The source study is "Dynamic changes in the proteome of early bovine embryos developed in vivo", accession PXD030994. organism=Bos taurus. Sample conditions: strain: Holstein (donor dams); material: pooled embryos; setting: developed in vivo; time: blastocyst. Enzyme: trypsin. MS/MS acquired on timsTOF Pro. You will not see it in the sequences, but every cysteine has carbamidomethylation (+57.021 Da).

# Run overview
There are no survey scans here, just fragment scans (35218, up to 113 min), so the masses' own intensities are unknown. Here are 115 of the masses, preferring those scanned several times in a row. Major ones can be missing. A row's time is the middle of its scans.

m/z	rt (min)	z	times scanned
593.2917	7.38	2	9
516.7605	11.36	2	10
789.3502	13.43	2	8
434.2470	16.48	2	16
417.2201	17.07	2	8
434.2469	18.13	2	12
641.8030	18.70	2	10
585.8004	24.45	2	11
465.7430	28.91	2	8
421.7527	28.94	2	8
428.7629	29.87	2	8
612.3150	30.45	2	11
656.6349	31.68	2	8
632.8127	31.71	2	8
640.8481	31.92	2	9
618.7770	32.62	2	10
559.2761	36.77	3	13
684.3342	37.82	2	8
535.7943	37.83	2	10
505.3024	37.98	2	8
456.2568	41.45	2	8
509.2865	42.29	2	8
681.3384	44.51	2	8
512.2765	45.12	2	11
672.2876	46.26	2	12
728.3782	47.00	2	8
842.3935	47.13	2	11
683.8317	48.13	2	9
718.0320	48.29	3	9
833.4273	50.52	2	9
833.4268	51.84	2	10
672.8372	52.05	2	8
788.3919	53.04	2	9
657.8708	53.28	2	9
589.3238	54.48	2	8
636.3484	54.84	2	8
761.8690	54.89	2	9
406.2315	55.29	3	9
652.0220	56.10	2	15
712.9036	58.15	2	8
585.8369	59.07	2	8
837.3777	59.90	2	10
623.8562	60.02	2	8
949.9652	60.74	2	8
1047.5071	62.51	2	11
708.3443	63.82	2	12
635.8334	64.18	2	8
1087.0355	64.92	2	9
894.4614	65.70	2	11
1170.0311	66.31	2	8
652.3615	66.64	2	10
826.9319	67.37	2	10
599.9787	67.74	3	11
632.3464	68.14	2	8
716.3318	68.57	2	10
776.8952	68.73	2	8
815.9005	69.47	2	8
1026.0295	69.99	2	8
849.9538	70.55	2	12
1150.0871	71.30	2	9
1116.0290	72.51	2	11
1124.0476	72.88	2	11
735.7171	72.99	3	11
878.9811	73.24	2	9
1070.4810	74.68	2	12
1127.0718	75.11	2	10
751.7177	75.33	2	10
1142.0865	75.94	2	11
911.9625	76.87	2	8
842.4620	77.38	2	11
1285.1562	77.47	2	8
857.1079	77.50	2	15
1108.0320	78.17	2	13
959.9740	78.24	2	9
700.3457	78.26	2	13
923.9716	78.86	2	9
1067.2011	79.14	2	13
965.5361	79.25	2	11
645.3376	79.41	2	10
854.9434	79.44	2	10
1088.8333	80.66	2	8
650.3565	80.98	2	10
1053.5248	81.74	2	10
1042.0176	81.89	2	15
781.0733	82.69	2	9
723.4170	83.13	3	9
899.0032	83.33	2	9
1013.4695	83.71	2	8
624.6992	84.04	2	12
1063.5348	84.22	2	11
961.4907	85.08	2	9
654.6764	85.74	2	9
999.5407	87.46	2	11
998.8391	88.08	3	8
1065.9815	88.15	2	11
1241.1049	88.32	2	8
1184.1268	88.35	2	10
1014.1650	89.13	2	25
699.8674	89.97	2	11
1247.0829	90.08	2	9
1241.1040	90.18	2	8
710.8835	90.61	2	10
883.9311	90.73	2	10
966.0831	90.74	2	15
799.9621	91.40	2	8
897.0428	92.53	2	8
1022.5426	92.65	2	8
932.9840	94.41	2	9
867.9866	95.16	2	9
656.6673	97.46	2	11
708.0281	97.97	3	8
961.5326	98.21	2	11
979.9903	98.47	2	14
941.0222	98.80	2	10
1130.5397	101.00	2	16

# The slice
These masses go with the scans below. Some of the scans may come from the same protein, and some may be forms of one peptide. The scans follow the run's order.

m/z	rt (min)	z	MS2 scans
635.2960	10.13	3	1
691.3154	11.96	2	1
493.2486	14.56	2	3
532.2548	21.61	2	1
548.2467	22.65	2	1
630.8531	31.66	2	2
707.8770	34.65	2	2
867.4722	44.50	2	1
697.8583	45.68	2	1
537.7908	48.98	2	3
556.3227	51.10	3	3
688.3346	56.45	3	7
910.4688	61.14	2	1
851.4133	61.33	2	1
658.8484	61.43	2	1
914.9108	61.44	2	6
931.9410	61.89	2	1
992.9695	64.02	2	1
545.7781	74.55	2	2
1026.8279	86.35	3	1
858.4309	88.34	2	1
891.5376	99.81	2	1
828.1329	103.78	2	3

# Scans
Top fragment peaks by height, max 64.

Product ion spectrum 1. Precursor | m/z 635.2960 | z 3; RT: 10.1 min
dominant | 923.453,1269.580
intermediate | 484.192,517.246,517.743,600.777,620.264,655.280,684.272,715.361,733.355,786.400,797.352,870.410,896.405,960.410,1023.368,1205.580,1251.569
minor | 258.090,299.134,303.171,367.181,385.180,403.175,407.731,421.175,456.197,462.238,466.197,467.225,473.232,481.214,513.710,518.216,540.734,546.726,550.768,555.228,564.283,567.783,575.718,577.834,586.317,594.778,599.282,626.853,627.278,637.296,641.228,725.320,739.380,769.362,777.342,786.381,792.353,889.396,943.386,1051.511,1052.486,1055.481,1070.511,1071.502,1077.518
Ion assignments: none made
Call: no peptide assigned

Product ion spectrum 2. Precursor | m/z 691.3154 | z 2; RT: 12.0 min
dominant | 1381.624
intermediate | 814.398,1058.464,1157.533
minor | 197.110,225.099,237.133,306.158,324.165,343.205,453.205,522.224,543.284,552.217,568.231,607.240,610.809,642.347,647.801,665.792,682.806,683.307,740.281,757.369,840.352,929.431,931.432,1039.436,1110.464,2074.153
Ion assignments: 225.099: b2, 237.133: int HV, 306.158: b3-H2O, 324.165: b3, 343.205: y3, 453.205: b4, 543.284: y5, 568.231: b5, 607.240: b6-H2O, 642.347: y6, 647.801: y12++, 682.806: precursor-NH3++, 683.307: precursor-NH3++ 13C, 740.281: b7, 757.369: y7, 814.398: y8, 929.431: y9, 1039.436: b10, 1058.464: y10, 1110.464: b11, 1157.533: y11, 1381.624: precursor
Call: SHVEDGDVAEAPR
Match confidence: 99%
Next best: nothing close
From: Ribosome binding protein 1 (RRBP1, F1MDC1)

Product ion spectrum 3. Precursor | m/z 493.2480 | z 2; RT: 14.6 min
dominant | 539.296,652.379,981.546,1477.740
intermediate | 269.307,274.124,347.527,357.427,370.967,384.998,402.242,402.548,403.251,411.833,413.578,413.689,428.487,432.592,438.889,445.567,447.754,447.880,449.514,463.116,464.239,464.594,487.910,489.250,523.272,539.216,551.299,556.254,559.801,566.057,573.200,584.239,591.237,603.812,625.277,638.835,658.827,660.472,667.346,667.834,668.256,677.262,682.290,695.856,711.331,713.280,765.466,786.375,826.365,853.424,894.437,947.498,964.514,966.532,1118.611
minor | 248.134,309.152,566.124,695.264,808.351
Ion assignments: none made
Call: unknown

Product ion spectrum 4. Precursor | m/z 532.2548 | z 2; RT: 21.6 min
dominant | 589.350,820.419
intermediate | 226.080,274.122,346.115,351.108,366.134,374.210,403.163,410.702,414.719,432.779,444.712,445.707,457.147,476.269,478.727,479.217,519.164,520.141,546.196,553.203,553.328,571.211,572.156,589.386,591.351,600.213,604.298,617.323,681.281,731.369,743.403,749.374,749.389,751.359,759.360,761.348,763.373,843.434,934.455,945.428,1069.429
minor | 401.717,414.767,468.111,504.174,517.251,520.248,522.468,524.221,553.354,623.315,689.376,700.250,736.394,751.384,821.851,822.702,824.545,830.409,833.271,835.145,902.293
Ion assignments: 226.080: b2-H2O, 346.115: int NAC, 401.717: y7-H2O++, 403.163: int CLE, 457.147: b4-H2O, 476.269: y4, 571.211: b5-NH3, 589.350: y5, 700.250: b6-NH3, 731.369: y6-H2O, 749.389: y6, 820.419: y7, 934.455: y8
Call: ENACLELSK
Match confidence: 99%
Next best: nothing close
From: Ribosome binding protein 1 (RRBP1, F1MDC1)

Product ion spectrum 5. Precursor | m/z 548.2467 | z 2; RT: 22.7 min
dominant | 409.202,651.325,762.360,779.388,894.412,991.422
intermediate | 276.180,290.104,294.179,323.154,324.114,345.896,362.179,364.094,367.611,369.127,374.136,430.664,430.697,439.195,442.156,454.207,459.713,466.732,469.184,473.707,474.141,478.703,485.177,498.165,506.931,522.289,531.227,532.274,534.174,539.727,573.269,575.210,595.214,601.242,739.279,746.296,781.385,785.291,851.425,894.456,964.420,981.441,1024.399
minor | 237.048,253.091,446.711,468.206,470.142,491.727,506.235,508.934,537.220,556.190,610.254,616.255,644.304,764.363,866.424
Ion assignments: 294.179: y2, 409.202: y3, 439.195: y7-NH3++, 522.289: y4, 539.727: precursor-NH3++, 556.190: b5-H2O, 651.325: y5, 762.360: y6-NH3, 779.388: y6, 785.291: b7-NH3, 894.412: y7, 964.420: y8-NH3, 981.441: y8
Call: NSDQEIDFK
Match confidence: 99%
Next best: nothing close
From: Protein S100 (S100A5, A0AAA9SGE0)

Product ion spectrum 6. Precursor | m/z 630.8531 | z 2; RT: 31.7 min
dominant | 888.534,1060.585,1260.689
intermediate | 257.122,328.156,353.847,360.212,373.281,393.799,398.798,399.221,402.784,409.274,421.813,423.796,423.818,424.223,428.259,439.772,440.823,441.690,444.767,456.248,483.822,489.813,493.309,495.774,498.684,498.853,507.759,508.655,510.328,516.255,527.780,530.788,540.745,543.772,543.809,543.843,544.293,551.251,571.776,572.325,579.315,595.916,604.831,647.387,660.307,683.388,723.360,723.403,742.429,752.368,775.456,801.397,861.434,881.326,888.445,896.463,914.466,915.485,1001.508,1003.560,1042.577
Ion assignments: 373.281: y3, 399.221: int IGDL, 444.767: y8++, 493.309: y4-NH3, 510.328: y4, 530.788: y10++, 647.387: y5, 775.456: y7, 888.445: b9, 888.534: y8, 1001.508: b10, 1003.560: y9, 1042.577: y10-H2O, 1060.585: y10, 1260.689: precursor
Call: SIGDLGAHHLLK
Match confidence: 99%
Next best: nothing close
From: Methylthioribose-1-phosphate isomerase (MRI1, Q2NL31)

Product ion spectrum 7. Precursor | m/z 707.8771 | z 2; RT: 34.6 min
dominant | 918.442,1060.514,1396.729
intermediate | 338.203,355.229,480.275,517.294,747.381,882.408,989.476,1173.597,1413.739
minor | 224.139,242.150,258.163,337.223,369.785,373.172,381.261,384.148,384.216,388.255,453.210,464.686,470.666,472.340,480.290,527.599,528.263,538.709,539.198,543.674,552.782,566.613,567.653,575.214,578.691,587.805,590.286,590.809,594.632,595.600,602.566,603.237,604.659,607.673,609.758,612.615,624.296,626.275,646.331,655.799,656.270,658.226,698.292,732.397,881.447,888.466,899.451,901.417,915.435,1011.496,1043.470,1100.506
Ion assignments: 224.139: b2-H2O, 242.150: b2, 337.223: b3-H2O, 338.203: b3-NH3, 355.229: b3, 388.255: y3, 480.275: b5-NH3, 517.294: y4, 646.331: y5, 747.381: y6, 901.417: y8-NH3, 918.442: y8, 989.476: y9, 1060.514: y10, 1173.597: y11
Call: QLIAAGNTEELQK
Match confidence: 99%
Next best: nothing close
From: PGM2 protein (PGM2, A6QQ11)

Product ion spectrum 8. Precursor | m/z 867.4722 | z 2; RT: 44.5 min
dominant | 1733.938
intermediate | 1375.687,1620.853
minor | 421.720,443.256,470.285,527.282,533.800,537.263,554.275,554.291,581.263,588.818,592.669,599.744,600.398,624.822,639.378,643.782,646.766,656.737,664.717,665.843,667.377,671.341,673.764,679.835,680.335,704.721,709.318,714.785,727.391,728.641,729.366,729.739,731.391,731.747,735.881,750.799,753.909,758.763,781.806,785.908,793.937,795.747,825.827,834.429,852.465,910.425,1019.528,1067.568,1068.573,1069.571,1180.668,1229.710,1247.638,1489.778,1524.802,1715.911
Ion assignments: 537.263: b5-NH3, 554.291: b5, 600.398: y5, 639.378: a6, 667.377: b6, 679.835: b12-NH3++, 680.335: b12-NH3++ 13C, 735.881: b13-H2O++, 753.909: y13-NH3++, 785.908: b14-NH3++, 1019.528: b9, 1067.568: y9, 1068.573: y9 13C, 1180.668: y10, 1247.638: b11, 1375.687: b12, 1620.853: y14, 1733.938: precursor
Call: LPQSQLSHQDLQLVK
Match confidence: 99%
Next best: nothing close
From: Ribosomal protein S6 kinase (RPS6KA1, A0AAA9SJ92)

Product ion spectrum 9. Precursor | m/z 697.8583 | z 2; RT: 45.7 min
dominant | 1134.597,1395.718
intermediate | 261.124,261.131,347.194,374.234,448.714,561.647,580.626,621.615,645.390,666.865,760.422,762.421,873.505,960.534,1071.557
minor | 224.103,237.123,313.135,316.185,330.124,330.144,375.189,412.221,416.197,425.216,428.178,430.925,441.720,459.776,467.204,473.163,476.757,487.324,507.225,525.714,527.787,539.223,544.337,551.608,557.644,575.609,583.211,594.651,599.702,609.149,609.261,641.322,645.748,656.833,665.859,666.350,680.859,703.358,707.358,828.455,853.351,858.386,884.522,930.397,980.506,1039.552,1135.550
Ion assignments: 261.124: b2, 330.144: b3-H2O, 374.234: y3, 375.189: int SSSI, 487.324: y4, 544.337: y5, 641.322: y12++, 645.390: y6, 665.859: precursor-CH4SO++, 760.422: y7, 873.505: y8, 960.534: y9, 1134.597: y11
Call: LM(ox)SSSIDTGLNIK
Match confidence: 99%
Next best: nothing close
From: Deoxynucleotidyltransferase terminal-interacting protein 2 (DNTTIP2, Q0P5H2)

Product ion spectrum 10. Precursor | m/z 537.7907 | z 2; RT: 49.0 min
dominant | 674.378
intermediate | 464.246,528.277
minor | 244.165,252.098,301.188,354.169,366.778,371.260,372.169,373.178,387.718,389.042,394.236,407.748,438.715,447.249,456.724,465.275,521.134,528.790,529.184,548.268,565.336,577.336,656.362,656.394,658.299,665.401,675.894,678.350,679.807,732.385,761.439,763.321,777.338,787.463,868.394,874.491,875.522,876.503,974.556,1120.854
Ion assignments: 394.236: y7++, 464.246: y4, 528.277: int PLPGY, 528.790: precursor-H2O++, 577.336: y5, 674.378: y6, 787.463: y7, 874.491: y8
Call: EASLPLPGYK
Match confidence: 99%
Next best: nothing close
From: Plastin-1 (PLS1, A6H742)

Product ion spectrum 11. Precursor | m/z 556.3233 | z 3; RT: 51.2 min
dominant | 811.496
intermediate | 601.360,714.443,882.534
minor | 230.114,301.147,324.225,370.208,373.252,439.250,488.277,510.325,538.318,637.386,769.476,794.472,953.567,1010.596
Ion assignments: none made
Call: no reliable match

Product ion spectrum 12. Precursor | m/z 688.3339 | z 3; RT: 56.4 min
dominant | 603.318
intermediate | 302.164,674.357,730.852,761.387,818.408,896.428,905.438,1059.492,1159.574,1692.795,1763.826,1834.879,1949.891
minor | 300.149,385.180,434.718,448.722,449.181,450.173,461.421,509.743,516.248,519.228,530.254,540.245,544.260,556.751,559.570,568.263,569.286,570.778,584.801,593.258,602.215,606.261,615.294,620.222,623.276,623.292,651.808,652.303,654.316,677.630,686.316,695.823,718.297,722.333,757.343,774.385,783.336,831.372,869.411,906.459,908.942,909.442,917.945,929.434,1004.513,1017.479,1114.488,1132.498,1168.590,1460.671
Ion assignments: 300.149: b3, 302.164: y5++, 448.722: b9++, 530.254: b10++, 570.778: b11-H2O++, 603.318: y5, 623.292: b12++, 651.808: b13++, 674.357: y6, 686.316: b14-H2O++, 730.852: b15++, 761.387: y7, 783.336: b8, 818.408: y8, 896.428: b9, 905.438: y9, 908.942: y18-H2O++, 909.442: y18-NH3++, 917.945: y18++, 1004.513: y10, 1059.492: b10, 1460.671: b15, 1692.795: y16, 1763.826: y17, 1834.879: y18, 1949.891: y19
Call: LDAAM(ox)AGHIYVSGSAPSFPR
Match confidence: 99%
Next best: nothing close
From: Vitronectin (VTN, Q3ZBS7)

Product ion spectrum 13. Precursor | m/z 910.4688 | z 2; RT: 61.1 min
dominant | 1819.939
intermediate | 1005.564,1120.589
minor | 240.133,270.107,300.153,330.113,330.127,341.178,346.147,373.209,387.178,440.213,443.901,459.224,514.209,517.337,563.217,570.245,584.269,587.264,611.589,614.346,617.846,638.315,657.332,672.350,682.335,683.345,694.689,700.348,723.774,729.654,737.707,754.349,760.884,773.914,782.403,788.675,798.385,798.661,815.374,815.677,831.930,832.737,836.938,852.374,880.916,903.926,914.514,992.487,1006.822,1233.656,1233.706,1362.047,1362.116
Ion assignments: 240.133: b3-H2O, 300.153: int VEA, 330.127: int EAE, 440.213: b5-H2O, 517.337: y4, 587.264: b6, 672.350: a7, 682.335: b7-H2O, 700.348: b7, 815.374: b8, 1005.564: y8, 1120.589: y9, 1233.706: y10, 1819.939: precursor
Call: GTVEAELDPVEYTLRK
Match confidence: 90%
Next best: nothing close
From: Ribonuclease P protein subunit p20 (POP7, Q0II25)

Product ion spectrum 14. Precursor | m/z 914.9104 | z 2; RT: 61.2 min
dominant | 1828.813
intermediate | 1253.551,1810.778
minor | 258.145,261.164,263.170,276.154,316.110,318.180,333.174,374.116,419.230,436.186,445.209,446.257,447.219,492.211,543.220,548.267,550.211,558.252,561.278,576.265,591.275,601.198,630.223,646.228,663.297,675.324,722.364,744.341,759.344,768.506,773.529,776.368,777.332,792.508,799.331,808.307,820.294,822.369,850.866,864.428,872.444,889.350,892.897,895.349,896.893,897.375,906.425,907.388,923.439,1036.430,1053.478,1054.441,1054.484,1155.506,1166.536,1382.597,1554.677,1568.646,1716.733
Ion assignments: 258.145: y2-H2O, 261.164: b2, 276.154: y2, 316.110: int GEE, 318.180: b3, 333.174: y3, 446.257: y4, 447.219: b4, 548.267: a5, 558.252: b5-H2O, 561.278: y5, 576.265: b5, 663.297: b6, 675.324: y6, 759.344: y7-NH3, 776.368: y7, 777.332: b7, 889.350: b8-NH3, 906.425: y8-NH3, 923.439: y8, 1036.430: b9-NH3, 1166.536: y10, 1253.551: y11, 1382.597: y12, 1568.646: y14, 1828.813: precursor
Call: IFGEESNEFTNDLGEK
Match confidence: 99%
Next best: nothing close
From: Inositol polyphosphate 1-phosphatase (INPP1, P21327)

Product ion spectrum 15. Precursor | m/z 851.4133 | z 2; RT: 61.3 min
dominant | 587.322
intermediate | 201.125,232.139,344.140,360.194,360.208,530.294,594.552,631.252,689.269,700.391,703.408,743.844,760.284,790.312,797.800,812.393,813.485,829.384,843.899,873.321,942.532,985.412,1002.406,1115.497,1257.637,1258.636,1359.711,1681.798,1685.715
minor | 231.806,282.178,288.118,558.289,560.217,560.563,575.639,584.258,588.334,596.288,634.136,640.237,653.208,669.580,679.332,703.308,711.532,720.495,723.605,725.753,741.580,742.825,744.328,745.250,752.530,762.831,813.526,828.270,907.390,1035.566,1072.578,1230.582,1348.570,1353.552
Ion assignments: 232.139: y2, 288.118: int TGE, 344.140: b3, 360.194: y3, 530.294: y5, 587.322: y6, 631.252: b6, 700.391: y7, 760.284: b7, 813.485: y8, 942.532: y9, 1002.406: b9, 1115.497: b10, 1257.637: y12
Call: EDVTGEEELIGGIQGR
Match confidence: 99%
Next best: nothing close
From: Mediator of DNA damage checkpoint protein 1 (MDC1, E1BI26)

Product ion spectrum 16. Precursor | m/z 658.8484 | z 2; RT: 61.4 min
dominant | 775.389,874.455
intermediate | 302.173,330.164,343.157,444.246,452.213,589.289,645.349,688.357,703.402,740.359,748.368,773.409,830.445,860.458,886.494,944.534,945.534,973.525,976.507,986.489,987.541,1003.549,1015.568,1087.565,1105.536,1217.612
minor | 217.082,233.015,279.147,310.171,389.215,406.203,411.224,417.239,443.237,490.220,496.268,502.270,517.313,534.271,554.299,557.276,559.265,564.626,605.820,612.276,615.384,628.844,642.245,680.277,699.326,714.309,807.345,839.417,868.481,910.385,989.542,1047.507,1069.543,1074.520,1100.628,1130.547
Ion assignments: 217.082: b2, 302.173: a3, 330.164: b3, 417.239: y3, 589.289: y5, 688.357: y6, 775.389: y7, 874.455: y8, 987.541: y9, 1100.628: y10
Call: SELIVSVGDEIR
Match confidence: 99%
Next best: nothing close
From: Mast/stem cell growth factor receptor Kit (KIT, P43481)

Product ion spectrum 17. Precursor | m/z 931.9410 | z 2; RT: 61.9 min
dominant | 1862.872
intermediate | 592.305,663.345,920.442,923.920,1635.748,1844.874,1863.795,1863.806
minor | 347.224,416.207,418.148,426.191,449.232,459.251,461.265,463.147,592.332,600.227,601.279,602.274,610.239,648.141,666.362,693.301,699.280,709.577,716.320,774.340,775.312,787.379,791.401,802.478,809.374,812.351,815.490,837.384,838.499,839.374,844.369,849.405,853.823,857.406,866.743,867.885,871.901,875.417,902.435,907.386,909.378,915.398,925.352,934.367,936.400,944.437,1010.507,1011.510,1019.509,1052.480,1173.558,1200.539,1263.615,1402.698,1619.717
Ion assignments: 347.224: y3, 461.265: y4, 592.305: y5, 602.274: b6, 663.345: y6, 699.280: b7-NH3, 716.320: b7, 791.401: y7, 809.374: y15-H2O++, 844.369: b8, 902.435: y8-H2O, 920.442: y8, 1019.509: y9, 1200.539: b11, 1635.748: y15, 1862.872: precursor
Call: NITGTDNQVEQAMNSLK
Match confidence: 99%
Next best: nothing close
From: Pseudouridylate synthase 7 homolog (PUS7, Q08DI8)
Likely interfering peptide: M(ox)EEGEVYAIETFGSTGK, charge 2, m/z 932.41; its peaks: 449.232: y5, 463.147: b4, 925.352: b8, 1010.507: y10

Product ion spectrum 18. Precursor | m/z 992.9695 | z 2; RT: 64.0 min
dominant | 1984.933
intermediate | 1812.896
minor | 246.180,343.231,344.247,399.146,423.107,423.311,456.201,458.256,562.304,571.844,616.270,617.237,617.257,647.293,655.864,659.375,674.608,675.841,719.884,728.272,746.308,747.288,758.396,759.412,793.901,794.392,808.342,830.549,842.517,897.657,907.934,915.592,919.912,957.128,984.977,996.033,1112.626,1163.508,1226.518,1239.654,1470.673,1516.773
Ion assignments: 246.180: y2, 343.231: y3, 399.146: b4, 458.256: y4, 617.257: b6, 675.841: y12-H2O++, 728.272: b7-H2O, 746.308: b7, 758.396: y13++, 759.412: y7, 793.901: y14++, 919.912: b17++, 1226.518: b11, 1239.654: y11, 1812.896: y16, 1984.933: precursor
Call: GDPEAFEETHLTSLDPVK
Match confidence: 99%
Next best: nothing close
From: Pyridoxine-5'-phosphate oxidase (PNPO, Q5E9K3)

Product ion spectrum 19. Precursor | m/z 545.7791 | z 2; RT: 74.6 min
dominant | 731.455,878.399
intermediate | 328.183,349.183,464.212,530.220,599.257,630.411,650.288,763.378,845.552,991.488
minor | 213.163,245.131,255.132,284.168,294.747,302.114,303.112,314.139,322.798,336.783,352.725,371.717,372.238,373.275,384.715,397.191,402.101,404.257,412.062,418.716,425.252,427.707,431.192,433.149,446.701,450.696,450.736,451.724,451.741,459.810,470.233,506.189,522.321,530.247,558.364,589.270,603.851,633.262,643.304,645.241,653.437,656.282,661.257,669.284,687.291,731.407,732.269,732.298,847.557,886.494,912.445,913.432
Ion assignments: 328.183: b3, 349.183: y3, 431.192: y7-NH3++, 433.149: int WDM, 464.212: y4, 530.220: int DLWD, 633.262: y5-NH3, 650.288: y5, 763.378: y6, 878.399: y7, 991.488: y8
Call: VLDLWDMAK
Match confidence: 99%
Next best: nothing close
From: LDL receptor related protein associated protein 1 (LRPAP1, A0A3Q1MD85)

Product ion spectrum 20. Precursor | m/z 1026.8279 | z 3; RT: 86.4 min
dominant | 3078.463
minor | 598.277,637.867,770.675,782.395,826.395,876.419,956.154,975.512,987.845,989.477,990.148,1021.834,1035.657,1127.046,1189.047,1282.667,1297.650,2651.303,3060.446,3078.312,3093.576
Ion assignments: 598.277: b6, 782.395: b14++, 826.395: b8, 1127.046: y21++, 1297.650: y24++, 2651.303: y25, 3078.463: precursor
Call: NPDTGLDLPQLVYHVGNEGAAGVDQWANK
Match confidence: 60%
Next best: nothing close
From: Inositol polyphosphate 1-phosphatase (INPP1, P21327), if the peptide is right

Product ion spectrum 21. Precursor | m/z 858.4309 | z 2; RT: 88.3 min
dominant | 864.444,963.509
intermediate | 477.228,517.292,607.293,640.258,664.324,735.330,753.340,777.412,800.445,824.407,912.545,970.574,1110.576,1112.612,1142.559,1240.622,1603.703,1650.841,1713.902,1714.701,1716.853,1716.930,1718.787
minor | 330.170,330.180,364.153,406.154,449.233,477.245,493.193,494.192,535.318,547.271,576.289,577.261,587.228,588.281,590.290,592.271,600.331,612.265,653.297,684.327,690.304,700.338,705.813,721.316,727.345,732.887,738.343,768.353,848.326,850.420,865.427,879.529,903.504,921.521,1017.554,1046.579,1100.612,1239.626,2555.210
Ion assignments: 330.180: b3-H2O, 406.154: int FEE, 449.233: a4, 477.228: b4, 517.292: y4, 547.271: y9-NH3++, 600.331: y5-CH4SO, 664.324: y5, 735.330: b6-H2O, 753.340: b6, 777.412: y6, 800.445: y7-CH4SO, 864.444: y7, 963.509: y8, 1046.579: y9-CH4SO, 1110.576: y9, 1239.626: y10
Call: ISFEEFVSLM(ox)QELK
Match confidence: 99%
Next best: nothing close
From: Plastin-1 (PLS1, A6H742)

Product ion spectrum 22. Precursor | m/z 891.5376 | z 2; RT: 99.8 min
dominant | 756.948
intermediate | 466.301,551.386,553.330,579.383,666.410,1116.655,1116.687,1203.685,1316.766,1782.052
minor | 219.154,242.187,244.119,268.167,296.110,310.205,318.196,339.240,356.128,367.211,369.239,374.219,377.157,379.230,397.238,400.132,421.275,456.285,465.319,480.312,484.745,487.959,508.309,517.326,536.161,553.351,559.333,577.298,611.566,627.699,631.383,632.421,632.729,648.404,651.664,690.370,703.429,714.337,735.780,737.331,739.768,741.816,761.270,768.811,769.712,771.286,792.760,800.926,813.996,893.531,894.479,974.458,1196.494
Ion assignments: 242.187: a3, 397.238: int PVLS, 466.301: b5, 517.326: y5, 551.386: a6, 579.383: b6, 648.404: b7-H2O, 666.410: b7, 756.948: y14++, 1116.655: y10, 1203.685: y11, 1316.766: y12, 1782.052: precursor
Call: VGLPVLSPEFLLTGVLK
Match confidence: 90%
Next best: nothing close
From: Mediator of DNA damage checkpoint protein 1 (MDC1, E1BI26)

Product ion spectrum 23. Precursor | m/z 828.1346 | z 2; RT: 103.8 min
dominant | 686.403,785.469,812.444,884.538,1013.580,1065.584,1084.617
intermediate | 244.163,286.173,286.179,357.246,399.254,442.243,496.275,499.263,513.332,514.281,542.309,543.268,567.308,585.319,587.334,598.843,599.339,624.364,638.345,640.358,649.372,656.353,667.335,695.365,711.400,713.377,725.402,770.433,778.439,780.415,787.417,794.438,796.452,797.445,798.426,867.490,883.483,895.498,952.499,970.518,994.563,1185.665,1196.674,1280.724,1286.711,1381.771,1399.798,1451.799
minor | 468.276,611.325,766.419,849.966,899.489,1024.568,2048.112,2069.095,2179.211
Ion assignments: none made
Call: none found

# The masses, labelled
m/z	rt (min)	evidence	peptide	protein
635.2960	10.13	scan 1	unlabelled	-
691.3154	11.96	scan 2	SHVEDGDVAEAPR	RRBP1
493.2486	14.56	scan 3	unlabelled	-
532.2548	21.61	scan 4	ENACLELSK	RRBP1
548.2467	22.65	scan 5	NSDQEIDFK	S100A5
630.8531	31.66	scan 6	SIGDLGAHHLLK	MRI1
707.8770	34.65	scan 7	QLIAAGNTEELQK	PGM2
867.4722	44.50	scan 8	LPQSQLSHQDLQLVK	RPS6KA1
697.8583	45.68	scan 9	LM(ox)SSSIDTGLNIK	DNTTIP2
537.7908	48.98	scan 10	EASLPLPGYK	PLS1
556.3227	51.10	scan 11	unlabelled	-
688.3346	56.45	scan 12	LDAAM(ox)AGHIYVSGSAPSFPR	VTN
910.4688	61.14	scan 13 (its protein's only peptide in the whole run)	GTVEAELDPVEYTLRK	POP7 (rests on one peptide)
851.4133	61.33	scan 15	EDVTGEEELIGGIQGR	MDC1
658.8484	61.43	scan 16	SELIVSVGDEIR	KIT
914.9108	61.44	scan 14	IFGEESNEFTNDLGEK	INPP1
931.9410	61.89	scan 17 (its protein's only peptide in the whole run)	NITGTDNQVEQAMNSLK	PUS7 (rests on one peptide)
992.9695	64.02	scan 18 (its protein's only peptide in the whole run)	GDPEAFEETHLTSLDPVK	PNPO (rests on one peptide)
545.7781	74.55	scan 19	VLDLWDMAK	LRPAP1
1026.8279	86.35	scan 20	NPDTGLDLPQLVYHVGNEGAAGVDQWANK (uncertain)	INPP1, if the peptide is right
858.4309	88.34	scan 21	ISFEEFVSLM(ox)QELK	PLS1
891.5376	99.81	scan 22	VGLPVLSPEFLLTGVLK	MDC1
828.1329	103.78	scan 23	unlabelled	-

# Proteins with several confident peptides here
- Scans 2 and 4: 2 peptides of Ribosome binding protein 1 (RRBP1, F1MDC1). These scans cover residues 1240-1248 and 1412-1424 of its 1551 residues.
- Scans 10 and 21: 2 peptides of Plastin-1 (PLS1, A6H742). These scans cover residues 42-51 and 71-84 of its 630 residues.
- Scans 15 and 22: 2 peptides of Mediator of DNA damage checkpoint protein 1 (MDC1, E1BI26). These scans cover residues 832-847 and 1891-1907 of its 1925 residues.